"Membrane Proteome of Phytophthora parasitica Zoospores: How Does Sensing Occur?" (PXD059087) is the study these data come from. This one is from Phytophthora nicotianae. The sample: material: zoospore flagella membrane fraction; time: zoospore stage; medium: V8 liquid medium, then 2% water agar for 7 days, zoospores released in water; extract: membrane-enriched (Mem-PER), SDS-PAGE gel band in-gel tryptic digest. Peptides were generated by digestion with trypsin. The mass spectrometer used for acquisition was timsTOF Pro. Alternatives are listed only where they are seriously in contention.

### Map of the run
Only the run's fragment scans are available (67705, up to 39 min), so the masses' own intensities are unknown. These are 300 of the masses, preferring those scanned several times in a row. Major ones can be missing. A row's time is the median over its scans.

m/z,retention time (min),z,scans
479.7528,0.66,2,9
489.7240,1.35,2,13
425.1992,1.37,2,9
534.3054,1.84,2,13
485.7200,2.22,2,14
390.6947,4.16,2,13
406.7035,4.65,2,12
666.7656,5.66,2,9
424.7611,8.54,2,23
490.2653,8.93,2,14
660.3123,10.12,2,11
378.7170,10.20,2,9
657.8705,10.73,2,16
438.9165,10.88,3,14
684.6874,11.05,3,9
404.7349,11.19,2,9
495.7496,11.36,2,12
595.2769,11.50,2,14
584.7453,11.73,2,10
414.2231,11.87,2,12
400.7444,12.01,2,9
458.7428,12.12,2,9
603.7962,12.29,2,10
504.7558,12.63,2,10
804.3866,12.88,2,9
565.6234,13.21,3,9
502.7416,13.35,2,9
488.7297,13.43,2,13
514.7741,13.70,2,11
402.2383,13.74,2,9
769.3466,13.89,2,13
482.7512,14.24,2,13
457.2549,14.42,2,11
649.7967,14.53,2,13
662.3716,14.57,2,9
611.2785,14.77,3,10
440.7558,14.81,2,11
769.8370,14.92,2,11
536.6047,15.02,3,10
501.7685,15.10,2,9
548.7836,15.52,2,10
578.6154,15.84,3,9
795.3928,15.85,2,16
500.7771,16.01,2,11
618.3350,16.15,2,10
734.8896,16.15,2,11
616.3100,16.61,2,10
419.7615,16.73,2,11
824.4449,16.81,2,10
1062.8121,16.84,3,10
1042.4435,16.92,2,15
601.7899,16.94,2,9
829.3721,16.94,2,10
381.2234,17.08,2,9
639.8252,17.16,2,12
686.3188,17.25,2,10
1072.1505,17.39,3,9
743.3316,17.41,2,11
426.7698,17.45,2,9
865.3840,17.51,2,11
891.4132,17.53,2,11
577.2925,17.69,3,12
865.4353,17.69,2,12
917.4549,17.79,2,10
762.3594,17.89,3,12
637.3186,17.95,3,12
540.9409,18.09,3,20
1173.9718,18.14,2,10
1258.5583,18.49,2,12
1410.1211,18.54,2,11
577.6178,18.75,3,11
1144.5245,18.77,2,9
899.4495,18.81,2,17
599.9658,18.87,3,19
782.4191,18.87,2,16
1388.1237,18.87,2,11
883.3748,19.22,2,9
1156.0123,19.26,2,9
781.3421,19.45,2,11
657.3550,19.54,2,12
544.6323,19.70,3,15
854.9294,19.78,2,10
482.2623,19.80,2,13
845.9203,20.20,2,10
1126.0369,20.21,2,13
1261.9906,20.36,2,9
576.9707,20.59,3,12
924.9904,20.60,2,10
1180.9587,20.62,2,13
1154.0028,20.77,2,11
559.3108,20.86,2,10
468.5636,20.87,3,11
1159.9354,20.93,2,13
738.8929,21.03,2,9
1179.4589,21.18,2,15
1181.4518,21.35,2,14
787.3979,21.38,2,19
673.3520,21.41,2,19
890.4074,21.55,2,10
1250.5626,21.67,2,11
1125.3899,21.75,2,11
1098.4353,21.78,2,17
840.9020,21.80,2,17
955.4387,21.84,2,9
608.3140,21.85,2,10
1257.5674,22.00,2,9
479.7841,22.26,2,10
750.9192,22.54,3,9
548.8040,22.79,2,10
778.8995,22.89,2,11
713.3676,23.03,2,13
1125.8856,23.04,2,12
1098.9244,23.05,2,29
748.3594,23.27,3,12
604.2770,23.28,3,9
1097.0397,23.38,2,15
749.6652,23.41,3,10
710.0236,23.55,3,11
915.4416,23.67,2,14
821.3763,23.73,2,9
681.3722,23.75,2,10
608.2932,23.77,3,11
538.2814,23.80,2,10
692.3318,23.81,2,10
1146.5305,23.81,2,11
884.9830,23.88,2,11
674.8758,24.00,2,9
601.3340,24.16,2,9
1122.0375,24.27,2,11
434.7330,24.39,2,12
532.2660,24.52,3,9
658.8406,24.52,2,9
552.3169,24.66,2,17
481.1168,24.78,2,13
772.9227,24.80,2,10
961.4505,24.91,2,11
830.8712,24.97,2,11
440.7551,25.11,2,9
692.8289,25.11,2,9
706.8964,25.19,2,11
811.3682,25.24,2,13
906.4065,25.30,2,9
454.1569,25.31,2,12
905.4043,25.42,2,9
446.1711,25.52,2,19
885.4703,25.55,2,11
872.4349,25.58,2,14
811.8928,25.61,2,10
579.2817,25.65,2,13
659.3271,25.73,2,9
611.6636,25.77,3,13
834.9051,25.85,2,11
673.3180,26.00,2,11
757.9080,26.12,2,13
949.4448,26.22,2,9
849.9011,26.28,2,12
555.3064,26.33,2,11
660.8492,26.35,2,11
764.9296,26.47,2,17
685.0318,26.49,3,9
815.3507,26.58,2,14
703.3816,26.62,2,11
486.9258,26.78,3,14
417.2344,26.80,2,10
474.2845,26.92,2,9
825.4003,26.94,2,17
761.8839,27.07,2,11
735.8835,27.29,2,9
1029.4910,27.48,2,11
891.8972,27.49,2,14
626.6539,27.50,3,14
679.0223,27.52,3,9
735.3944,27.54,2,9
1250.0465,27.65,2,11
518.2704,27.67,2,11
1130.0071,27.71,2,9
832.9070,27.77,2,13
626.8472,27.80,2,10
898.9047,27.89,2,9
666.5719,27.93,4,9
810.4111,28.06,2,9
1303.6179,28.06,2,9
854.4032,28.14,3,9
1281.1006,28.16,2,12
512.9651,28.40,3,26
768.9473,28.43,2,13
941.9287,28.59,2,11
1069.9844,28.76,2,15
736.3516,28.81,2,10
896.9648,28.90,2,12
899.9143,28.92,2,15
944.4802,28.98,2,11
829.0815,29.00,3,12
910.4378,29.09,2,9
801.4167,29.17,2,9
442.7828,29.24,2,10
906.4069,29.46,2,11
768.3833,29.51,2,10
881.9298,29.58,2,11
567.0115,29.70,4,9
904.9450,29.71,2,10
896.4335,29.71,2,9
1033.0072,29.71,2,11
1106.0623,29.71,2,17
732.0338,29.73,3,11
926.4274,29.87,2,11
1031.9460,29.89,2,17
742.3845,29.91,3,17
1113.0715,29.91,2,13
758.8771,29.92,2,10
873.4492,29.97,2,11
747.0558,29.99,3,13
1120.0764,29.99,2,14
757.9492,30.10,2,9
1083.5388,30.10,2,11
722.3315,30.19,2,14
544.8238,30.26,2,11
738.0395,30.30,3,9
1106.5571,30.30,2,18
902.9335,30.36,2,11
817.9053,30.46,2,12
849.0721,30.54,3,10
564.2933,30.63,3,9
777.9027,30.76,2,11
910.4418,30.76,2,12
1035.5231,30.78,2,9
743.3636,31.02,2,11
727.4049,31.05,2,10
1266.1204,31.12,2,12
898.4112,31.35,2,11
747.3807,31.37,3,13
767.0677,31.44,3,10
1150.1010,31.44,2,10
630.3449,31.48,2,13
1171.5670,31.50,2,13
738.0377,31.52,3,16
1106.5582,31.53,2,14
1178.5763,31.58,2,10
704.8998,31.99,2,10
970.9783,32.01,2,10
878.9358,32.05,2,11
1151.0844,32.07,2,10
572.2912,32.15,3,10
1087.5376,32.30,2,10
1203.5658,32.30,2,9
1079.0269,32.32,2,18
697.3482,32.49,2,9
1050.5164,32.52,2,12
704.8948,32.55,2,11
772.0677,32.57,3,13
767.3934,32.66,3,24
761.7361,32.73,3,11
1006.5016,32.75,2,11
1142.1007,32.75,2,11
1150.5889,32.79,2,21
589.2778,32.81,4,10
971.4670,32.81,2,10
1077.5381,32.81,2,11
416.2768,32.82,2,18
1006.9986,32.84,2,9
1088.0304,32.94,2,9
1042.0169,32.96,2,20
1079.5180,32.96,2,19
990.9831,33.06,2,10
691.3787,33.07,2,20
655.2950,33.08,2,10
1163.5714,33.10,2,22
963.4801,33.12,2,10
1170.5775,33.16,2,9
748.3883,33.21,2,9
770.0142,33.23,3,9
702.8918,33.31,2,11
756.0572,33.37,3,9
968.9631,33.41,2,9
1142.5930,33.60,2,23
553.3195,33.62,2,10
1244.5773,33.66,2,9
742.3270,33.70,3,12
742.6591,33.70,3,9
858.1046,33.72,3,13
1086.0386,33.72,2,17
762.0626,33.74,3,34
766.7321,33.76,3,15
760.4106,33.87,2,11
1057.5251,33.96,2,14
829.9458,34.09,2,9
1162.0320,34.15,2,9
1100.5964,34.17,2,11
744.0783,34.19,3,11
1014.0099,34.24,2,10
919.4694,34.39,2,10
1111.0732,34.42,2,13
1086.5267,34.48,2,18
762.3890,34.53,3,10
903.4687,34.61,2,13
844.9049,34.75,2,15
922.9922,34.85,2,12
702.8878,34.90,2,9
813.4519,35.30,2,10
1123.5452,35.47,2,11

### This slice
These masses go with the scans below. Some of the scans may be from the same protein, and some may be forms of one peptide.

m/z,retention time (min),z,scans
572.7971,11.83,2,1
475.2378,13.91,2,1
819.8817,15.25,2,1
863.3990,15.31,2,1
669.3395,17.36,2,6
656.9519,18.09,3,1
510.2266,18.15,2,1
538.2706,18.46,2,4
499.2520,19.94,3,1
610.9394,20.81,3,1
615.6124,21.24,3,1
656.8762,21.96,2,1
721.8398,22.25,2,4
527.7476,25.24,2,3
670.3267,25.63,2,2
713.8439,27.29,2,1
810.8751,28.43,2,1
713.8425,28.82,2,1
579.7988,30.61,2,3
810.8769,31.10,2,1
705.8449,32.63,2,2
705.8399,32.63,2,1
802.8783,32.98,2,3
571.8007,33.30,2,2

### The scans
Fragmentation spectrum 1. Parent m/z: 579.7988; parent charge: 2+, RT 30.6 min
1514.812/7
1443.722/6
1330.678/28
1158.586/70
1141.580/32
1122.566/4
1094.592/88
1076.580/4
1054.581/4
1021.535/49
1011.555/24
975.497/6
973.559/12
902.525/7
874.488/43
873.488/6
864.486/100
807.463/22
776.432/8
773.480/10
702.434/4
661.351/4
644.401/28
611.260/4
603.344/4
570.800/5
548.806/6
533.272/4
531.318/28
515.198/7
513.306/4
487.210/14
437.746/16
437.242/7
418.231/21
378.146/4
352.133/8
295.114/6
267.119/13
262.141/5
Fragment matches: y(2) at 262.141, a(2) at 267.119, b(2) at 295.114, b(3) at 352.133, y(4) at 418.231, y(5)-H2O at 513.306, b(4) at 515.198, y(5) at 531.318, y(6) at 644.401, y(7) at 807.463, y(8) at 864.486, y(9) at 1011.555, parent at 1158.586
Ranking:
  M(+15.99)FGYLLGVDK: 99%

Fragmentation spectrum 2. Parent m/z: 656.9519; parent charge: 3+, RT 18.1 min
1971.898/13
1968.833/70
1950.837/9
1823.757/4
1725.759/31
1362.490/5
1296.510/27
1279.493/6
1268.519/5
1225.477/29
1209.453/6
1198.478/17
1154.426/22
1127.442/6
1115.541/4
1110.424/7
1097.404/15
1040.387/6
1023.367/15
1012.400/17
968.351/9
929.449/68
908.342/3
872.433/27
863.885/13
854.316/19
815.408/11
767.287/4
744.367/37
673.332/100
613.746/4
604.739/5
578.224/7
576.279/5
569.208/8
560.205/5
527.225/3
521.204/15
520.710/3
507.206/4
Fragment matches: int. PDWQ at 527.225, b(10)-NH3²⁺ at 569.208, y(4) at 576.279, y(5) at 673.332, y(6) at 744.367, b(6) at 767.287, y(7) at 815.408, b(7) at 854.316, y(8) at 872.433, y(9) at 929.449, a(8) at 1012.400, b(8)-NH3 at 1023.367, b(8) at 1040.387, b(9) at 1097.404, y(10) at 1115.541, b(10) at 1154.426, b(11) at 1225.477, a(12) at 1268.519, b(12)-NH3 at 1279.493, b(12) at 1296.510, y(15) at 1725.759, parent at 1968.833
Ranking:
  NEPHEC(+57.02)SWGGAAPDWQK: 99%

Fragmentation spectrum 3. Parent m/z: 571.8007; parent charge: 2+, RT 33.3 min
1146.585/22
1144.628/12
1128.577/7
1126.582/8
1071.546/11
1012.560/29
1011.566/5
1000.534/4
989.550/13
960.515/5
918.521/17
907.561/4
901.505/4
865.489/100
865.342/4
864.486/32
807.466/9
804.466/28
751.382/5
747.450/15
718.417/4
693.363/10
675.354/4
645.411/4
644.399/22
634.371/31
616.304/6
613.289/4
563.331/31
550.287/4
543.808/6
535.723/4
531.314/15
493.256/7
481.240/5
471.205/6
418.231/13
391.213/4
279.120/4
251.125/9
Compared with scan 1, this peptide measures about 16.00 Da lighter. Shared peaks include scan 1's y(4), y(5), y(6), y(7), y(8) and y(9). Shifted by that mass: that scan's b(2) to 279.120.
Fragment matches: a(2) at 251.125, b(2) at 279.120, y(4) at 418.231, y(5) at 531.314, y(6) at 644.399, y(7) at 807.466, y(8) at 864.486, y(9) at 1011.566
Ranking:
  MFGYLLGVDK: 99%

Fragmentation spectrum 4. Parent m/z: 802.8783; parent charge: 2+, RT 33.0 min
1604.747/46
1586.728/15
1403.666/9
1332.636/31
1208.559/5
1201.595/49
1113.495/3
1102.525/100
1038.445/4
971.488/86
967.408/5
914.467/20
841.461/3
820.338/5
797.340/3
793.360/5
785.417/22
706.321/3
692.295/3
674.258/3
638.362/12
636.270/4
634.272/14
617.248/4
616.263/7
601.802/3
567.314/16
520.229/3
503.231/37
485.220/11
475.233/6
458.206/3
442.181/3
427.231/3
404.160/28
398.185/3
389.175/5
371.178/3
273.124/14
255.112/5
Fragment matches: b(3)-H2O at 255.112, b(3) at 273.124, b(4) at 404.160, a(5) at 475.233, b(5)-H2O at 485.220, b(5) at 503.231, y(5) at 567.314, b(6)-H2O at 616.263, b(6)-NH3 at 617.248, b(6) at 634.272, y(6) at 638.362, b(7)-NH3 at 674.258, y(7) at 785.417, b(8) at 820.338, y(8) at 914.467, b(9) at 967.408, y(9) at 971.488, b(10) at 1038.445, y(10) at 1102.525, y(11) at 1201.595, b(12) at 1208.559, y(12) at 1332.636, y(13) at 1403.666, parent at 1604.747
Ranking:
  NSAMVMGEFAGLYSK: 99%

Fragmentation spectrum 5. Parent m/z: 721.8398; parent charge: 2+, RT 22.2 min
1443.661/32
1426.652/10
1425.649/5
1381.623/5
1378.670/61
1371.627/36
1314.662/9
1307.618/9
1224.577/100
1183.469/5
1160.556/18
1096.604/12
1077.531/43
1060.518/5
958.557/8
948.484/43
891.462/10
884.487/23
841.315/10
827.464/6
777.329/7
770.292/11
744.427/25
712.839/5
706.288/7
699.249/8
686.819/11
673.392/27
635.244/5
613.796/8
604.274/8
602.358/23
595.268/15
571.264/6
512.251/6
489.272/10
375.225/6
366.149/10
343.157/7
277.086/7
Fragment matches: int. M(+15.99)E at 277.086, b(3) at 366.149, y(3) at 375.225, y(4) at 489.272, y(5) at 602.358, y(11)-NH3²⁺ at 604.274, y(6) at 673.392, b(6) at 699.249, b(7)-CH4SO at 706.288, parent-H2O²⁺ at 712.839, y(7) at 744.427, b(7) at 770.292, b(8)-CH4SO at 777.329, y(8)-CH4SO at 827.464, b(8) at 841.315, y(9)-CH4SO at 884.487, y(8) at 891.462, y(9) at 948.484, y(10)-NH3 at 1060.518, y(10) at 1077.531, b(11) at 1183.469, y(11) at 1224.577, y(12) at 1371.627
Ranking:
  AFM(+15.99)EGM(+15.99)AALNDIK: 99%

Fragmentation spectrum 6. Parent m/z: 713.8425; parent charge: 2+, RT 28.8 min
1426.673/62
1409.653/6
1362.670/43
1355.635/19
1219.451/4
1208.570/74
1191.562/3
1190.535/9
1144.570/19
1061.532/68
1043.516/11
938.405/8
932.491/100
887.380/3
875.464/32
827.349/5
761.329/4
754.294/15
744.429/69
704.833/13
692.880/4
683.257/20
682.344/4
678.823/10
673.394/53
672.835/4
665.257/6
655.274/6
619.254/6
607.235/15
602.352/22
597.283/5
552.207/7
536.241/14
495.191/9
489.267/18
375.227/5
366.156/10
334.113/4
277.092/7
Relative to scan 5, the neutral mass is about 15.99 Da lighter. Recurring here: scan 5's y(3), y(4), y(5), y(6) and y(7). Shifted by that mass: scan 5's b(6) to 683.257, b(7) to 754.294, y(8) to 875.464, y(9) to 932.491, y(10) to 1061.532.
Fragment matches: y(3) at 375.227, y(4) at 489.267, b(4) at 495.191, b(5) at 552.207, y(5) at 602.352, b(6)-CH4SO at 619.254, y(6) at 673.394, b(6) at 683.257, parent-H2O²⁺ at 704.833, y(7) at 744.429, b(7) at 754.294, b(8)-CH4SO at 761.329, y(8) at 875.464, y(9) at 932.491, b(9) at 938.405, y(10)-H2O at 1043.516, y(10) at 1061.532, y(11)-CH4SO at 1144.570, y(11)-H2O at 1190.535, y(11)-NH3 at 1191.562, y(11) at 1208.570, y(12) at 1355.635, parent at 1426.673
Ranking:
  AFM(+15.99)EGMAALNDIK: 99%

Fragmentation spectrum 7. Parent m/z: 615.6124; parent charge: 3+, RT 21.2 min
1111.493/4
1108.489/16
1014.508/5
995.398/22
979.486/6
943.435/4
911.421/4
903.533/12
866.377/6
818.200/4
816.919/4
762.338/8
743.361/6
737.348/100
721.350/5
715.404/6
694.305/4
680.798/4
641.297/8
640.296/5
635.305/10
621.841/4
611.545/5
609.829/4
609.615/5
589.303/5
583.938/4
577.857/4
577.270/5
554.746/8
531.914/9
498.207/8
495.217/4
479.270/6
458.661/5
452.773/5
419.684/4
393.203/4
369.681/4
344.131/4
Fragment matches: int. PDM at 344.131, b(8)²⁺ at 498.207, b(9)²⁺ at 554.746, y(9)²⁺ at 577.270, parent-H2O³⁺ at 609.615, y(5) at 640.296, y(6) at 737.348, y(8) at 979.486, b(8) at 995.398, b(9) at 1108.489
Ranking:
  KYPDMGC(+71.04)ELPDYQSK: 40%

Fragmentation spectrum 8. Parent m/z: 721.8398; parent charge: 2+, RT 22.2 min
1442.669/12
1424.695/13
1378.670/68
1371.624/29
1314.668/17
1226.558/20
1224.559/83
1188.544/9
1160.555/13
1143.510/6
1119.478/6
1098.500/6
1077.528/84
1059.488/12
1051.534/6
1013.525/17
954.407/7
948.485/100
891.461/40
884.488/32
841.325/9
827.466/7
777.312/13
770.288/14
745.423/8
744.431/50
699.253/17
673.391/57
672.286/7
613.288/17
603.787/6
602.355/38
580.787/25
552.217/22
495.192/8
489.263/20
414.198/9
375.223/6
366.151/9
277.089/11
Same precursor as scan 5 and at about the same time. Recurring here: scan 5's y(5), y(6), y(7), y(8), y(9), y(10), y(11) and y(12).
Fragment matches: b(3) at 366.151, y(3) at 375.223, int. ALND at 414.198, y(4) at 489.263, b(4) at 495.192, b(5) at 552.217, y(5) at 602.355, y(11)-H2O²⁺ at 603.787, y(6) at 673.391, b(6) at 699.253, y(7) at 744.431, b(7) at 770.288, y(8)-CH4SO at 827.466, b(8) at 841.325, y(9)-CH4SO at 884.488, y(8) at 891.461, y(9) at 948.485, b(9) at 954.407, y(10)-CH4SO at 1013.525, y(10) at 1077.528, b(11)-CH4SO at 1119.478, y(11) at 1224.559, y(12) at 1371.624, parent at 1442.669
Ranking:
  AFM(+15.99)EGM(+15.99)AALNDIK: 99%

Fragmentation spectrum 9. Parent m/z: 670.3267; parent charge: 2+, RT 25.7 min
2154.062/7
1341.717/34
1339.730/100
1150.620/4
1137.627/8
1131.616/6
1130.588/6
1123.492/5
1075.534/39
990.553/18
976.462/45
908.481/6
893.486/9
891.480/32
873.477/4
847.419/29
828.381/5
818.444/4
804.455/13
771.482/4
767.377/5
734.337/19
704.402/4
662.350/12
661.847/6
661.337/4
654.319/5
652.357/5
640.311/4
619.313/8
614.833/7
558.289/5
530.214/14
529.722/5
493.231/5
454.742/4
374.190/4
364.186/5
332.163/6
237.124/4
Fragment matches: a(2) at 237.124, b(3) at 364.186, b(4) at 493.231, y(5) at 619.313, y(6) at 734.337, y(7) at 847.419, y(8) at 976.462, y(9) at 1075.534
Ranking:
  TYVELDDDTLR: 99%

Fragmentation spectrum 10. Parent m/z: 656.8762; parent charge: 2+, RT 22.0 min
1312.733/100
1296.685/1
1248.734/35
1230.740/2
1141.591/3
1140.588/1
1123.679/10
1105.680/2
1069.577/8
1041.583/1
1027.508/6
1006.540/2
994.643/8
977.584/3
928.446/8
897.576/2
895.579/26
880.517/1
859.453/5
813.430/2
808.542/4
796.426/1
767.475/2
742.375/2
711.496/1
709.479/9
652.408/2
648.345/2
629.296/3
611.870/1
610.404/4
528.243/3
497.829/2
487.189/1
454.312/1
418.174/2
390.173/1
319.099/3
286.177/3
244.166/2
Fragment matches: y(2) at 244.166, int. VSV at 286.177, b(2) at 319.099, a(3) at 390.173, b(4)-H2O at 487.189, y(9)²⁺ at 497.829, y(5) at 610.404, parent-NH3²⁺ at 648.345, y(6) at 709.479, y(7) at 808.542, y(8) at 895.579, y(9) at 994.643, a(9) at 1041.583, b(9) at 1069.577, y(10)-H2O at 1105.680, y(10) at 1123.679, parent at 1312.733
Ranking:
  (+42.01)-M(+15.99)EVSVVRPIPK: 99%

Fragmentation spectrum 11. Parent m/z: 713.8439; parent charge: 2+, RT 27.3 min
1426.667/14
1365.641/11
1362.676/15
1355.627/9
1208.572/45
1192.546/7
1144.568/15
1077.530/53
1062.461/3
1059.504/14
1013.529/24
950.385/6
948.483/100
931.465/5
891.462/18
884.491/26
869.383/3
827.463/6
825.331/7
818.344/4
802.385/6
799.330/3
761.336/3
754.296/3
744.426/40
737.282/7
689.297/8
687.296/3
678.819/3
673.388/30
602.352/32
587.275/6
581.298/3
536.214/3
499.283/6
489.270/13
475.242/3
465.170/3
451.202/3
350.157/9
The same precursor as scan 6, but 2 min earlier. A modification may sit on another residue here, which would move the fragments between the two sites. The peaks in common include that scan's b(7), y(4), y(5), y(6), y(7), y(11) and y(12).
Fragment matches: b(3) at 350.157, y(4) at 489.270, b(5) at 536.214, y(5) at 602.352, y(6) at 673.388, y(7) at 744.426, b(7) at 754.296, b(8) at 825.331, y(8)-CH4SO at 827.463, y(9)-CH4SO at 884.491, y(8) at 891.462, y(9)-NH3 at 931.465, y(9) at 948.483, y(10)-CH4SO at 1013.529, y(10)-H2O at 1059.504, y(10) at 1077.530, y(11)-CH4SO at 1144.568, y(11) at 1208.572, y(12) at 1355.627, parent at 1426.667
Ranking:
  AFMEGM(+15.99)AALNDIK: 99%

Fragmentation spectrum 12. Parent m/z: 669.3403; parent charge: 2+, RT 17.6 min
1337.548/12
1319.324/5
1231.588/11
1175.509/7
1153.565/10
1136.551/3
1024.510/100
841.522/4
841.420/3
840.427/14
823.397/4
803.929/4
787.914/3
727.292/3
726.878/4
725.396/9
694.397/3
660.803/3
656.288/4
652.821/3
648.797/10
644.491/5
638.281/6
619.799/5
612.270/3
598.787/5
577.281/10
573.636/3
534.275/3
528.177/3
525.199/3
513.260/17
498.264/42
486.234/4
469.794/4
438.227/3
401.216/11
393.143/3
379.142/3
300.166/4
Fragment matches: y(3) at 401.216, b(5) at 498.264, y(10)²⁺ at 577.281, y(6) at 725.396, b(8)-NH3 at 823.397, y(7) at 840.427, y(9) at 1024.510, y(10) at 1153.565
Ranking:
  ALEPSDNLPPER: 85%

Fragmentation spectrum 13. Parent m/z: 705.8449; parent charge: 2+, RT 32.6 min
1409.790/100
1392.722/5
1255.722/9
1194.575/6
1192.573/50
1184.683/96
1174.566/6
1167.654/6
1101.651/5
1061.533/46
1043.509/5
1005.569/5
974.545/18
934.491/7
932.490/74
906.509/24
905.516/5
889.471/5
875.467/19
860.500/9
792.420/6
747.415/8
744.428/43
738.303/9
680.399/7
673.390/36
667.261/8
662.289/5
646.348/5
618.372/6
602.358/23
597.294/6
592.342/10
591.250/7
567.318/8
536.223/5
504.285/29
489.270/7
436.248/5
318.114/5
Compared with scan 6, the neutral mass is about 16.00 Da lighter. Shared peaks include that scan's y(4), y(5), y(6), y(7), y(8), y(9) and y(10). Moved by the same mass: that scan's b(5) to 536.223, b(6) to 667.261, b(7) to 738.303, y(11) to 1192.573.
Fragment matches: int. MEG at 318.114, y(4) at 489.270, b(5) at 536.223, y(5) at 602.358, b(6) at 667.261, y(6) at 673.390, b(7) at 738.303, y(7) at 744.428, y(8) at 875.467, y(9) at 932.490, y(10) at 1061.533, y(11)-H2O at 1174.566, y(11) at 1192.573
Ranking:
  AFMEGMAALNDIK: 99%

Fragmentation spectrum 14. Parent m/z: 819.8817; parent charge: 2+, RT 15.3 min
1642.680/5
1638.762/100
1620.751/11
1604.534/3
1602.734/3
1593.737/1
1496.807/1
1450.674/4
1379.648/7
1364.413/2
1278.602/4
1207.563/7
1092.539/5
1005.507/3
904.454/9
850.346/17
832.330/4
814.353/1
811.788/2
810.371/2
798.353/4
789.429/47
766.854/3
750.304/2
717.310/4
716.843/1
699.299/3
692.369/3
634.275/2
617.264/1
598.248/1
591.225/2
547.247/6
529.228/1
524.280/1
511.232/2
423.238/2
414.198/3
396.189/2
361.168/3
Fragment matches: b(4) at 361.168, b(5)-H2O at 414.198, y(3) at 423.238, y(4) at 524.280, b(6)-H2O at 529.228, b(7) at 634.275, y(6) at 692.369, y(14)-H2O²⁺ at 716.843, b(8)-H2O at 717.310, y(7) at 789.429, b(9)-H2O at 832.330, b(9) at 850.346, y(8) at 904.454, y(9) at 1005.507, y(10) at 1092.539, y(11) at 1207.563, y(12) at 1278.602, y(13) at 1379.648, y(14) at 1450.674, parent at 1638.762
Ranking:
  TSATADSTDPPATTFR: 99%

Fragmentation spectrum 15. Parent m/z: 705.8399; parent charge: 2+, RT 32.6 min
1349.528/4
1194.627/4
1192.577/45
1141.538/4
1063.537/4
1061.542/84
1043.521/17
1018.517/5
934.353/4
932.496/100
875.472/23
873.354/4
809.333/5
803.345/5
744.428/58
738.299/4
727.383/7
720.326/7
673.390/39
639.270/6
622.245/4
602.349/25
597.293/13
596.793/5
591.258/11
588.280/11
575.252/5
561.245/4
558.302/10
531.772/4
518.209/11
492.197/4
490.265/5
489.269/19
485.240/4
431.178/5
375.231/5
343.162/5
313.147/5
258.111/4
Same precursor as scan 13 and at about the same time. The peaks in common include scan 13's y(4), y(5), y(6), y(7), y(8), y(9), y(10) and y(11).
Fragment matches: int. LND at 343.162, y(3) at 375.231, y(4) at 489.269, b(5)-H2O at 518.209, y(11)-NH3²⁺ at 588.280, y(11)²⁺ at 596.793, y(5) at 602.349, y(6) at 673.390, b(7) at 738.299, y(7) at 744.428, b(8) at 809.333, y(8) at 875.472, y(9) at 932.496, y(10)-H2O at 1043.521, y(10) at 1061.542, y(11) at 1192.577
Ranking:
  AFMEGMAALNDIK: 99%

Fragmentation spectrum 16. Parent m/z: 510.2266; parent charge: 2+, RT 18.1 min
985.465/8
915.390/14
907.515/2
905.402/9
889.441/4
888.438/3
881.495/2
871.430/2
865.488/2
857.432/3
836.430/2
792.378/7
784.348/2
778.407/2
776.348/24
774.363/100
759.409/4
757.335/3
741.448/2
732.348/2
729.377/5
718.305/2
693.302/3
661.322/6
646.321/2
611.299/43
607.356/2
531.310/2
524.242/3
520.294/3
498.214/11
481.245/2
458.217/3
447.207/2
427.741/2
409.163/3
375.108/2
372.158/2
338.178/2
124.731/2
Fragment matches: y(3) at 498.214, y(4) at 611.299, y(5)-NH3 at 757.335, y(5) at 774.363, y(6) at 905.402
Ranking:
  NMYLC(+57.02)YR: 99%

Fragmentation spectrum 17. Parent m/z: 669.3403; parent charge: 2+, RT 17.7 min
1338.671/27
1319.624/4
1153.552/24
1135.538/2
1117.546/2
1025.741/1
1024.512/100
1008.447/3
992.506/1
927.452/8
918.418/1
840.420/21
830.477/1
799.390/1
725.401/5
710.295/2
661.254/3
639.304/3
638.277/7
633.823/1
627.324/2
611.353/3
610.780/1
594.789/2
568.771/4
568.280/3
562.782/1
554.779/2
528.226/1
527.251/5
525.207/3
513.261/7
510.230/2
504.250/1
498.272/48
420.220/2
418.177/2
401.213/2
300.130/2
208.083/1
Same precursor as scan 12 and at about the same time. Recurring here: scan 12's y(3), y(6), y(9) and y(10).
Fragment matches: y(3) at 401.213, y(4) at 498.272, y(9)-NH3²⁺ at 504.250, int. PSDNL at 527.251, y(10)-H2O²⁺ at 568.280, y(10)-NH3²⁺ at 568.771, y(5) at 611.353, y(11)²⁺ at 633.823, b(7)-NH3 at 710.295, y(6) at 725.401, b(8) at 840.420, y(8) at 927.452, y(9) at 1024.512, y(10)-H2O at 1135.538, y(10) at 1153.552
Ranking:
  ALEPSDNLPPER: 99%

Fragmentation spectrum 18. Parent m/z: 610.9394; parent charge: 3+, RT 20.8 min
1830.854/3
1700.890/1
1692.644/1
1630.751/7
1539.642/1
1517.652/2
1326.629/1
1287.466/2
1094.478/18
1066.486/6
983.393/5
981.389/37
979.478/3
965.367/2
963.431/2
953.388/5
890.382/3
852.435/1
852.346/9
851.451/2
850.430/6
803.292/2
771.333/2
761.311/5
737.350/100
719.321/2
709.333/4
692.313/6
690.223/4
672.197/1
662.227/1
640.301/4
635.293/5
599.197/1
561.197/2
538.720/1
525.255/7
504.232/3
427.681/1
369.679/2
Fragment matches: b(5) at 635.293, y(5) at 640.301, int. PDMGC(+57.02)E at 690.223, b(6) at 692.313, y(6) at 737.350, y(7) at 850.430, b(7) at 852.346, a(8) at 953.388, y(8) at 979.478, b(8) at 981.389, a(9) at 1066.486, b(9) at 1094.478, y(13) at 1539.642
Ranking:
  KYPDMGC(+57.02)ELPDYQSK: 99%

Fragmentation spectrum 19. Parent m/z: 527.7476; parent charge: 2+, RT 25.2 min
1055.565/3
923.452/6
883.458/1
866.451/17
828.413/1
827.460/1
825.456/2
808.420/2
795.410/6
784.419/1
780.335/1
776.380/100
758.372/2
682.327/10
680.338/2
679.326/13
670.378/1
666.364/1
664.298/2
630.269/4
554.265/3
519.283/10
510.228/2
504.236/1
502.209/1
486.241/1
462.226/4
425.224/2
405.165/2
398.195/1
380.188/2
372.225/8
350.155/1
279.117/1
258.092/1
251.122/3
Fragment matches: a(2) at 251.122, int. PC(+57.02) at 258.092, b(2) at 279.117, y(3) at 372.225, y(7)²⁺ at 462.226, int. PC(+57.02)FPQ at 630.269, y(5) at 679.326, y(6) at 776.380, b(6) at 780.335, y(7) at 923.452
Ranking:
  MFPC(+57.02)FPQK: 99%

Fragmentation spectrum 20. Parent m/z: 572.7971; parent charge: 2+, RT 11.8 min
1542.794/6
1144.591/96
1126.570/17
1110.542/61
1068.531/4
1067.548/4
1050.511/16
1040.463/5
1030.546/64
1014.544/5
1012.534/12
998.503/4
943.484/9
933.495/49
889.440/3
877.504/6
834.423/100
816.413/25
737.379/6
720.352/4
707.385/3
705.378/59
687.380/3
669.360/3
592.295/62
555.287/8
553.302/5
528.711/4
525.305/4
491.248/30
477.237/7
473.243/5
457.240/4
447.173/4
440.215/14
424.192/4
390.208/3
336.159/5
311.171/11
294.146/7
Fragment matches: b(3)-NH3 at 294.146, b(3) at 311.171, b(4) at 440.215, y(4) at 491.248, a(5) at 525.305, b(5) at 553.302, y(5) at 592.295, y(6) at 705.378, b(7)-H2O at 737.379, y(7)-H2O at 816.413, y(7) at 834.423, y(8) at 933.495, y(9)-H2O at 1012.534, y(9) at 1030.546, parent at 1144.591
Ranking:
  NPVELTTENK: 99%

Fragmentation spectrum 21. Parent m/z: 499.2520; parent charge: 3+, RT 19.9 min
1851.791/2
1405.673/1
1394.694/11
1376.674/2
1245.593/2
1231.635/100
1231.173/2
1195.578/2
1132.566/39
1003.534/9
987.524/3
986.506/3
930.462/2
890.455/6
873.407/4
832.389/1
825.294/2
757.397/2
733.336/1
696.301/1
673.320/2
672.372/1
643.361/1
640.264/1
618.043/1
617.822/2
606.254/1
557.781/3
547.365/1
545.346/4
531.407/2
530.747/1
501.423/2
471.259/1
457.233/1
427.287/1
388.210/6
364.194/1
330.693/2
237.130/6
Relative to scan 9, the neutral mass is about 156.10 Da heavier. The peaks in common include that scan's b(3). Shifted by that mass: scan 9's y(7) to 1003.534 (y(8) here), y(8) to 1132.566 (y(9) here), y(9) to 1231.635 (y(10) here).
Fragment matches: y(5)²⁺ at 330.693, b(3) at 364.194, y(6)²⁺ at 388.210, y(3)-NH3 at 427.287, int. VELD at 457.233, y(4) at 545.346, y(9)-H2O²⁺ at 557.781, y(5)-NH3 at 643.361, y(6)-H2O at 757.397, y(7)-NH3 at 873.407, y(7) at 890.455, y(8)-NH3 at 986.506, y(8) at 1003.534, y(9) at 1132.566, y(10) at 1231.635, y(11)-H2O at 1376.674, y(11) at 1394.694
Ranking:
  TYVELDDDTLRR: 99%

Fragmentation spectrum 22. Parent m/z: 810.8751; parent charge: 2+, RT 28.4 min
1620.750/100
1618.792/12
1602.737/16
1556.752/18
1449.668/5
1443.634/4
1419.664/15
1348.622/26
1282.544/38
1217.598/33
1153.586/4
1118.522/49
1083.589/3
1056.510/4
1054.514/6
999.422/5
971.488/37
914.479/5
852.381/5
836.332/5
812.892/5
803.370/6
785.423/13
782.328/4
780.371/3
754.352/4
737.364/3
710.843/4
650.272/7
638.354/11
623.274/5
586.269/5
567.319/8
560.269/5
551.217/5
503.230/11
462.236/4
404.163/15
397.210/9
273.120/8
Against scan 4, this peptide measures about 15.99 Da heavier. Recurring here: scan 4's b(3), b(4), b(5), y(5), y(6), y(7), y(8) and y(9). Moved by the same mass: scan 4's b(6) to 650.272, b(8) to 836.332, y(10) to 1118.522, y(11) to 1217.598, y(12) to 1348.622.
Fragment matches: b(3) at 273.120, y(3) at 397.210, b(4) at 404.163, b(5) at 503.230, y(5) at 567.319, b(6)-CH4SO at 586.269, y(6) at 638.354, b(6) at 650.272, y(7) at 785.423, b(8) at 836.332, y(8) at 914.479, y(9) at 971.488, y(10) at 1118.522, y(11) at 1217.598, y(12) at 1348.622, y(13) at 1419.664, parent at 1620.750
Ranking:
  NSAMVM(+15.99)GEFAGLYSK: 99%

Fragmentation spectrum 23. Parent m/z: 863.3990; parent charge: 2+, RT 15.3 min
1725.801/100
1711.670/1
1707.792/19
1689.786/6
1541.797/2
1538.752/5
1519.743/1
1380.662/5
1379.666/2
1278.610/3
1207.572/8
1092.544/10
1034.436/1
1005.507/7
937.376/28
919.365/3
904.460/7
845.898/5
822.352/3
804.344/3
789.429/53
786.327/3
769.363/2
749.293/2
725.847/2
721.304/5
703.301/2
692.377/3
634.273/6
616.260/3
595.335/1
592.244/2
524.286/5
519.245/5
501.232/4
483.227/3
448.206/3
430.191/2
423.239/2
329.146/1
Relative to scan 14, this peptide measures about 87.03 Da heavier. Recurring here: scan 14's y(6), y(7), y(8), y(9), y(10), y(11), y(12) and y(13). Moved by the same mass: scan 14's b(4) to 448.206 (b(5) here), b(7) to 721.304 (b(8) here), b(9) to 937.376 (b(10) here).
Fragment matches: b(4)-H2O at 329.146, y(3) at 423.239, b(5)-H2O at 430.191, b(5) at 448.206, b(6)-H2O at 501.232, b(6) at 519.245, y(4) at 524.286, b(7)-H2O at 616.260, b(7) at 634.273, y(6) at 692.377, b(8)-H2O at 703.301, b(8) at 721.304, y(14)²⁺ at 725.847, y(15)²⁺ at 769.363, y(7) at 789.429, b(9)-H2O at 804.344, b(9) at 822.352, y(8) at 904.460, b(10)-H2O at 919.365, b(10) at 937.376, y(9) at 1005.507, b(11) at 1034.436, y(10) at 1092.544, y(11) at 1207.572, y(12) at 1278.610, y(13) at 1379.666, parent at 1725.801
Ranking:
  STSATADSTDPPATTFR: 99%

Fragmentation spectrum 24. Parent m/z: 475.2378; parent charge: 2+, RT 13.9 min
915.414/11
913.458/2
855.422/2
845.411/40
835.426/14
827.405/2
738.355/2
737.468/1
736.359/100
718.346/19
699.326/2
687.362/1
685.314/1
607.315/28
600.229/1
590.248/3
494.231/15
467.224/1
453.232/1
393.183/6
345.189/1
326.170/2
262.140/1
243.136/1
Fragment matches: int. EI at 243.136, y(2) at 262.140, y(3) at 393.183, y(4) at 494.231, y(5) at 607.315, y(6)-H2O at 718.346, y(6) at 736.359, y(7) at 835.426
Ranking:
  NVEITMDK: 99%

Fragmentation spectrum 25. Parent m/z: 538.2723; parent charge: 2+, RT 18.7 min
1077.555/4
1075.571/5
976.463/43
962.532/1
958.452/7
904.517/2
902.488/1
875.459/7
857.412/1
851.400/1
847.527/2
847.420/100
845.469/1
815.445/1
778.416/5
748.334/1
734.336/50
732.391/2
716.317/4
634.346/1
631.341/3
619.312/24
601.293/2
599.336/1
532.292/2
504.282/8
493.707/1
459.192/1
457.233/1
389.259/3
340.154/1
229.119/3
Compared with scan 9, the neutral mass is about 264.11 Da lighter. The peaks in common include scan 9's y(5), y(6), y(7) and y(8). Moved by the same mass: that scan's b(4) to 229.119 (b(2) here).
Fragment matches: b(2) at 229.119, y(3) at 389.259, b(4) at 457.233, y(4) at 504.282, y(5)-H2O at 601.293, y(5) at 619.312, y(6)-H2O at 716.317, y(6) at 734.336, y(7) at 847.420, y(8)-H2O at 958.452, y(8) at 976.463
Ranking:
  VELDDDTLR: 99%

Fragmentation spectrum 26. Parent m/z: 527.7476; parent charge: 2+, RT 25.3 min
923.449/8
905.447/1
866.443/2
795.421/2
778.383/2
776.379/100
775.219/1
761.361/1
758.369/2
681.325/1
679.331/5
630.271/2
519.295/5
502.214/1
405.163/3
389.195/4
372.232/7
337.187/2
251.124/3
The same precursor as scan 19 and at about the same time. The peaks in common include that scan's y(5), y(6) and y(7).
Fragment matches: a(2) at 251.124, int. PC(+57.02)FP at 502.214, y(4) at 519.295, int. PC(+57.02)FPQ at 630.271, y(5) at 679.331, y(6) at 776.379, y(7) at 923.449
Ranking:
  MFPC(+57.02)FPQK: 99%

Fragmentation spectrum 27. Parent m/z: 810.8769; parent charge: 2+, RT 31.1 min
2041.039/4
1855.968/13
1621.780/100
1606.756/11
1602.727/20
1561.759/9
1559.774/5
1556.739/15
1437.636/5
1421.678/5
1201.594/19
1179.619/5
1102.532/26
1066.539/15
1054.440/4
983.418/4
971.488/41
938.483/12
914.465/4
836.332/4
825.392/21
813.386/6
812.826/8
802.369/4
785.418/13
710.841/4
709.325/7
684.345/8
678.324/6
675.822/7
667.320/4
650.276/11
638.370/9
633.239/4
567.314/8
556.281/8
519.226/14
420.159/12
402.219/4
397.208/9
The same precursor as scan 22, but 3 min later. A modification may sit on another residue here, which would move the fragments between the two sites. The peaks in common include scan 22's b(6), b(8), y(3), y(5), y(7), y(8) and y(9).
Fragment matches: y(3) at 397.208, b(4) at 420.159, b(5) at 519.226, y(5) at 567.314, b(6)-NH3 at 633.239, b(6) at 650.276, y(7) at 785.418, parent-NH3²⁺ at 802.369, b(8) at 836.332, y(8) at 914.465, y(9) at 971.488, b(10) at 1054.440, y(10) at 1102.532, y(11) at 1201.594
Ranking:
  NSAM(+15.99)VMGEFAGLYSK: 99%

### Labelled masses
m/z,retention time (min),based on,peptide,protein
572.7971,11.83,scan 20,NPVELTTENK,Major extracellular endoglucanase (A0A0W8C5U1)
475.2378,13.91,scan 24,NVEITMDK,Major extracellular endoglucanase (A0A0W8C5U1)
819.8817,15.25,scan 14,TSATADSTDPPATTFR,Major extracellular endoglucanase (A0A0W8C5U1)
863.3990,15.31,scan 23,STSATADSTDPPATTFR,Major extracellular endoglucanase (A0A0W8C5U1)
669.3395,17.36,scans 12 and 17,ALEPSDNLPPER,Major extracellular endoglucanase (A0A0W8C5U1)
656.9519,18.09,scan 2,NEPHEC(+57.02)SWGGAAPDWQK,Major extracellular endoglucanase (A0A0W8C5U1)
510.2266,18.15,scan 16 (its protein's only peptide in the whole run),NMYLC(+57.02)YR,Beta-glucosidase btgE (A0A0W8D837) (rests on one peptide)
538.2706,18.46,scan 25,VELDDDTLR,Major extracellular endoglucanase (A0A0W8C5U1)
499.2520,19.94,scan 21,TYVELDDDTLRR,Major extracellular endoglucanase (A0A0W8C5U1)
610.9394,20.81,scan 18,KYPDMGC(+57.02)ELPDYQSK,Major extracellular endoglucanase (A0A0W8C5U1)
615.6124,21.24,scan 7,KYPDMGC(+71.04)ELPDYQSK (only a guess),"Major extracellular endoglucanase (A0A0W8C5U1), if the peptide is right"
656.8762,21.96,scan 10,(+42.01)-M(+15.99)EVSVVRPIPK,Major extracellular endoglucanase (A0A0W8C5U1)
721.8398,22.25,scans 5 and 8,AFM(+15.99)EGM(+15.99)AALNDIK,Major extracellular endoglucanase (A0A0W8C5U1)
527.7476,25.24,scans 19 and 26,MFPC(+57.02)FPQK,Major extracellular endoglucanase (A0A0W8C5U1)
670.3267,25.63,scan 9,TYVELDDDTLR,Major extracellular endoglucanase (A0A0W8C5U1)
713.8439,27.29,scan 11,AFMEGM(+15.99)AALNDIK,Major extracellular endoglucanase (A0A0W8C5U1)
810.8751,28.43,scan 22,NSAMVM(+15.99)GEFAGLYSK,Major extracellular endoglucanase (A0A0W8C5U1)
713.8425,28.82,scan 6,AFM(+15.99)EGMAALNDIK,Major extracellular endoglucanase (A0A0W8C5U1)
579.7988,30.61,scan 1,M(+15.99)FGYLLGVDK,Major extracellular endoglucanase (A0A0W8C5U1)
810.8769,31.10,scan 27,NSAM(+15.99)VMGEFAGLYSK,Major extracellular endoglucanase (A0A0W8C5U1)
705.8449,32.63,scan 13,AFMEGMAALNDIK,Major extracellular endoglucanase (A0A0W8C5U1)
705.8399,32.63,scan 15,AFMEGMAALNDIK,Major extracellular endoglucanase (A0A0W8C5U1)
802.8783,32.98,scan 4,NSAMVMGEFAGLYSK,Major extracellular endoglucanase (A0A0W8C5U1)
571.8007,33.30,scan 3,MFGYLLGVDK,Major extracellular endoglucanase (A0A0W8C5U1)

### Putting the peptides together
- Scans 1, 2, 3, 4, 5, 6, 8, 9, 10, 11, 12, 13, 14, 15, 17, 18, 19, 20, 21, 22, 23, 24, 25, 26 and 27: 15 peptides of Major extracellular endoglucanase (AM587_10010984, A0A0W8C5U1). These scans cover residues 154-168, 445-453, 585-612, 649-660, 918-934, 986-995, 1028-1072, 1136-1148 and 1152-1159 of its 1166 residues. Scan 7 may belong here too.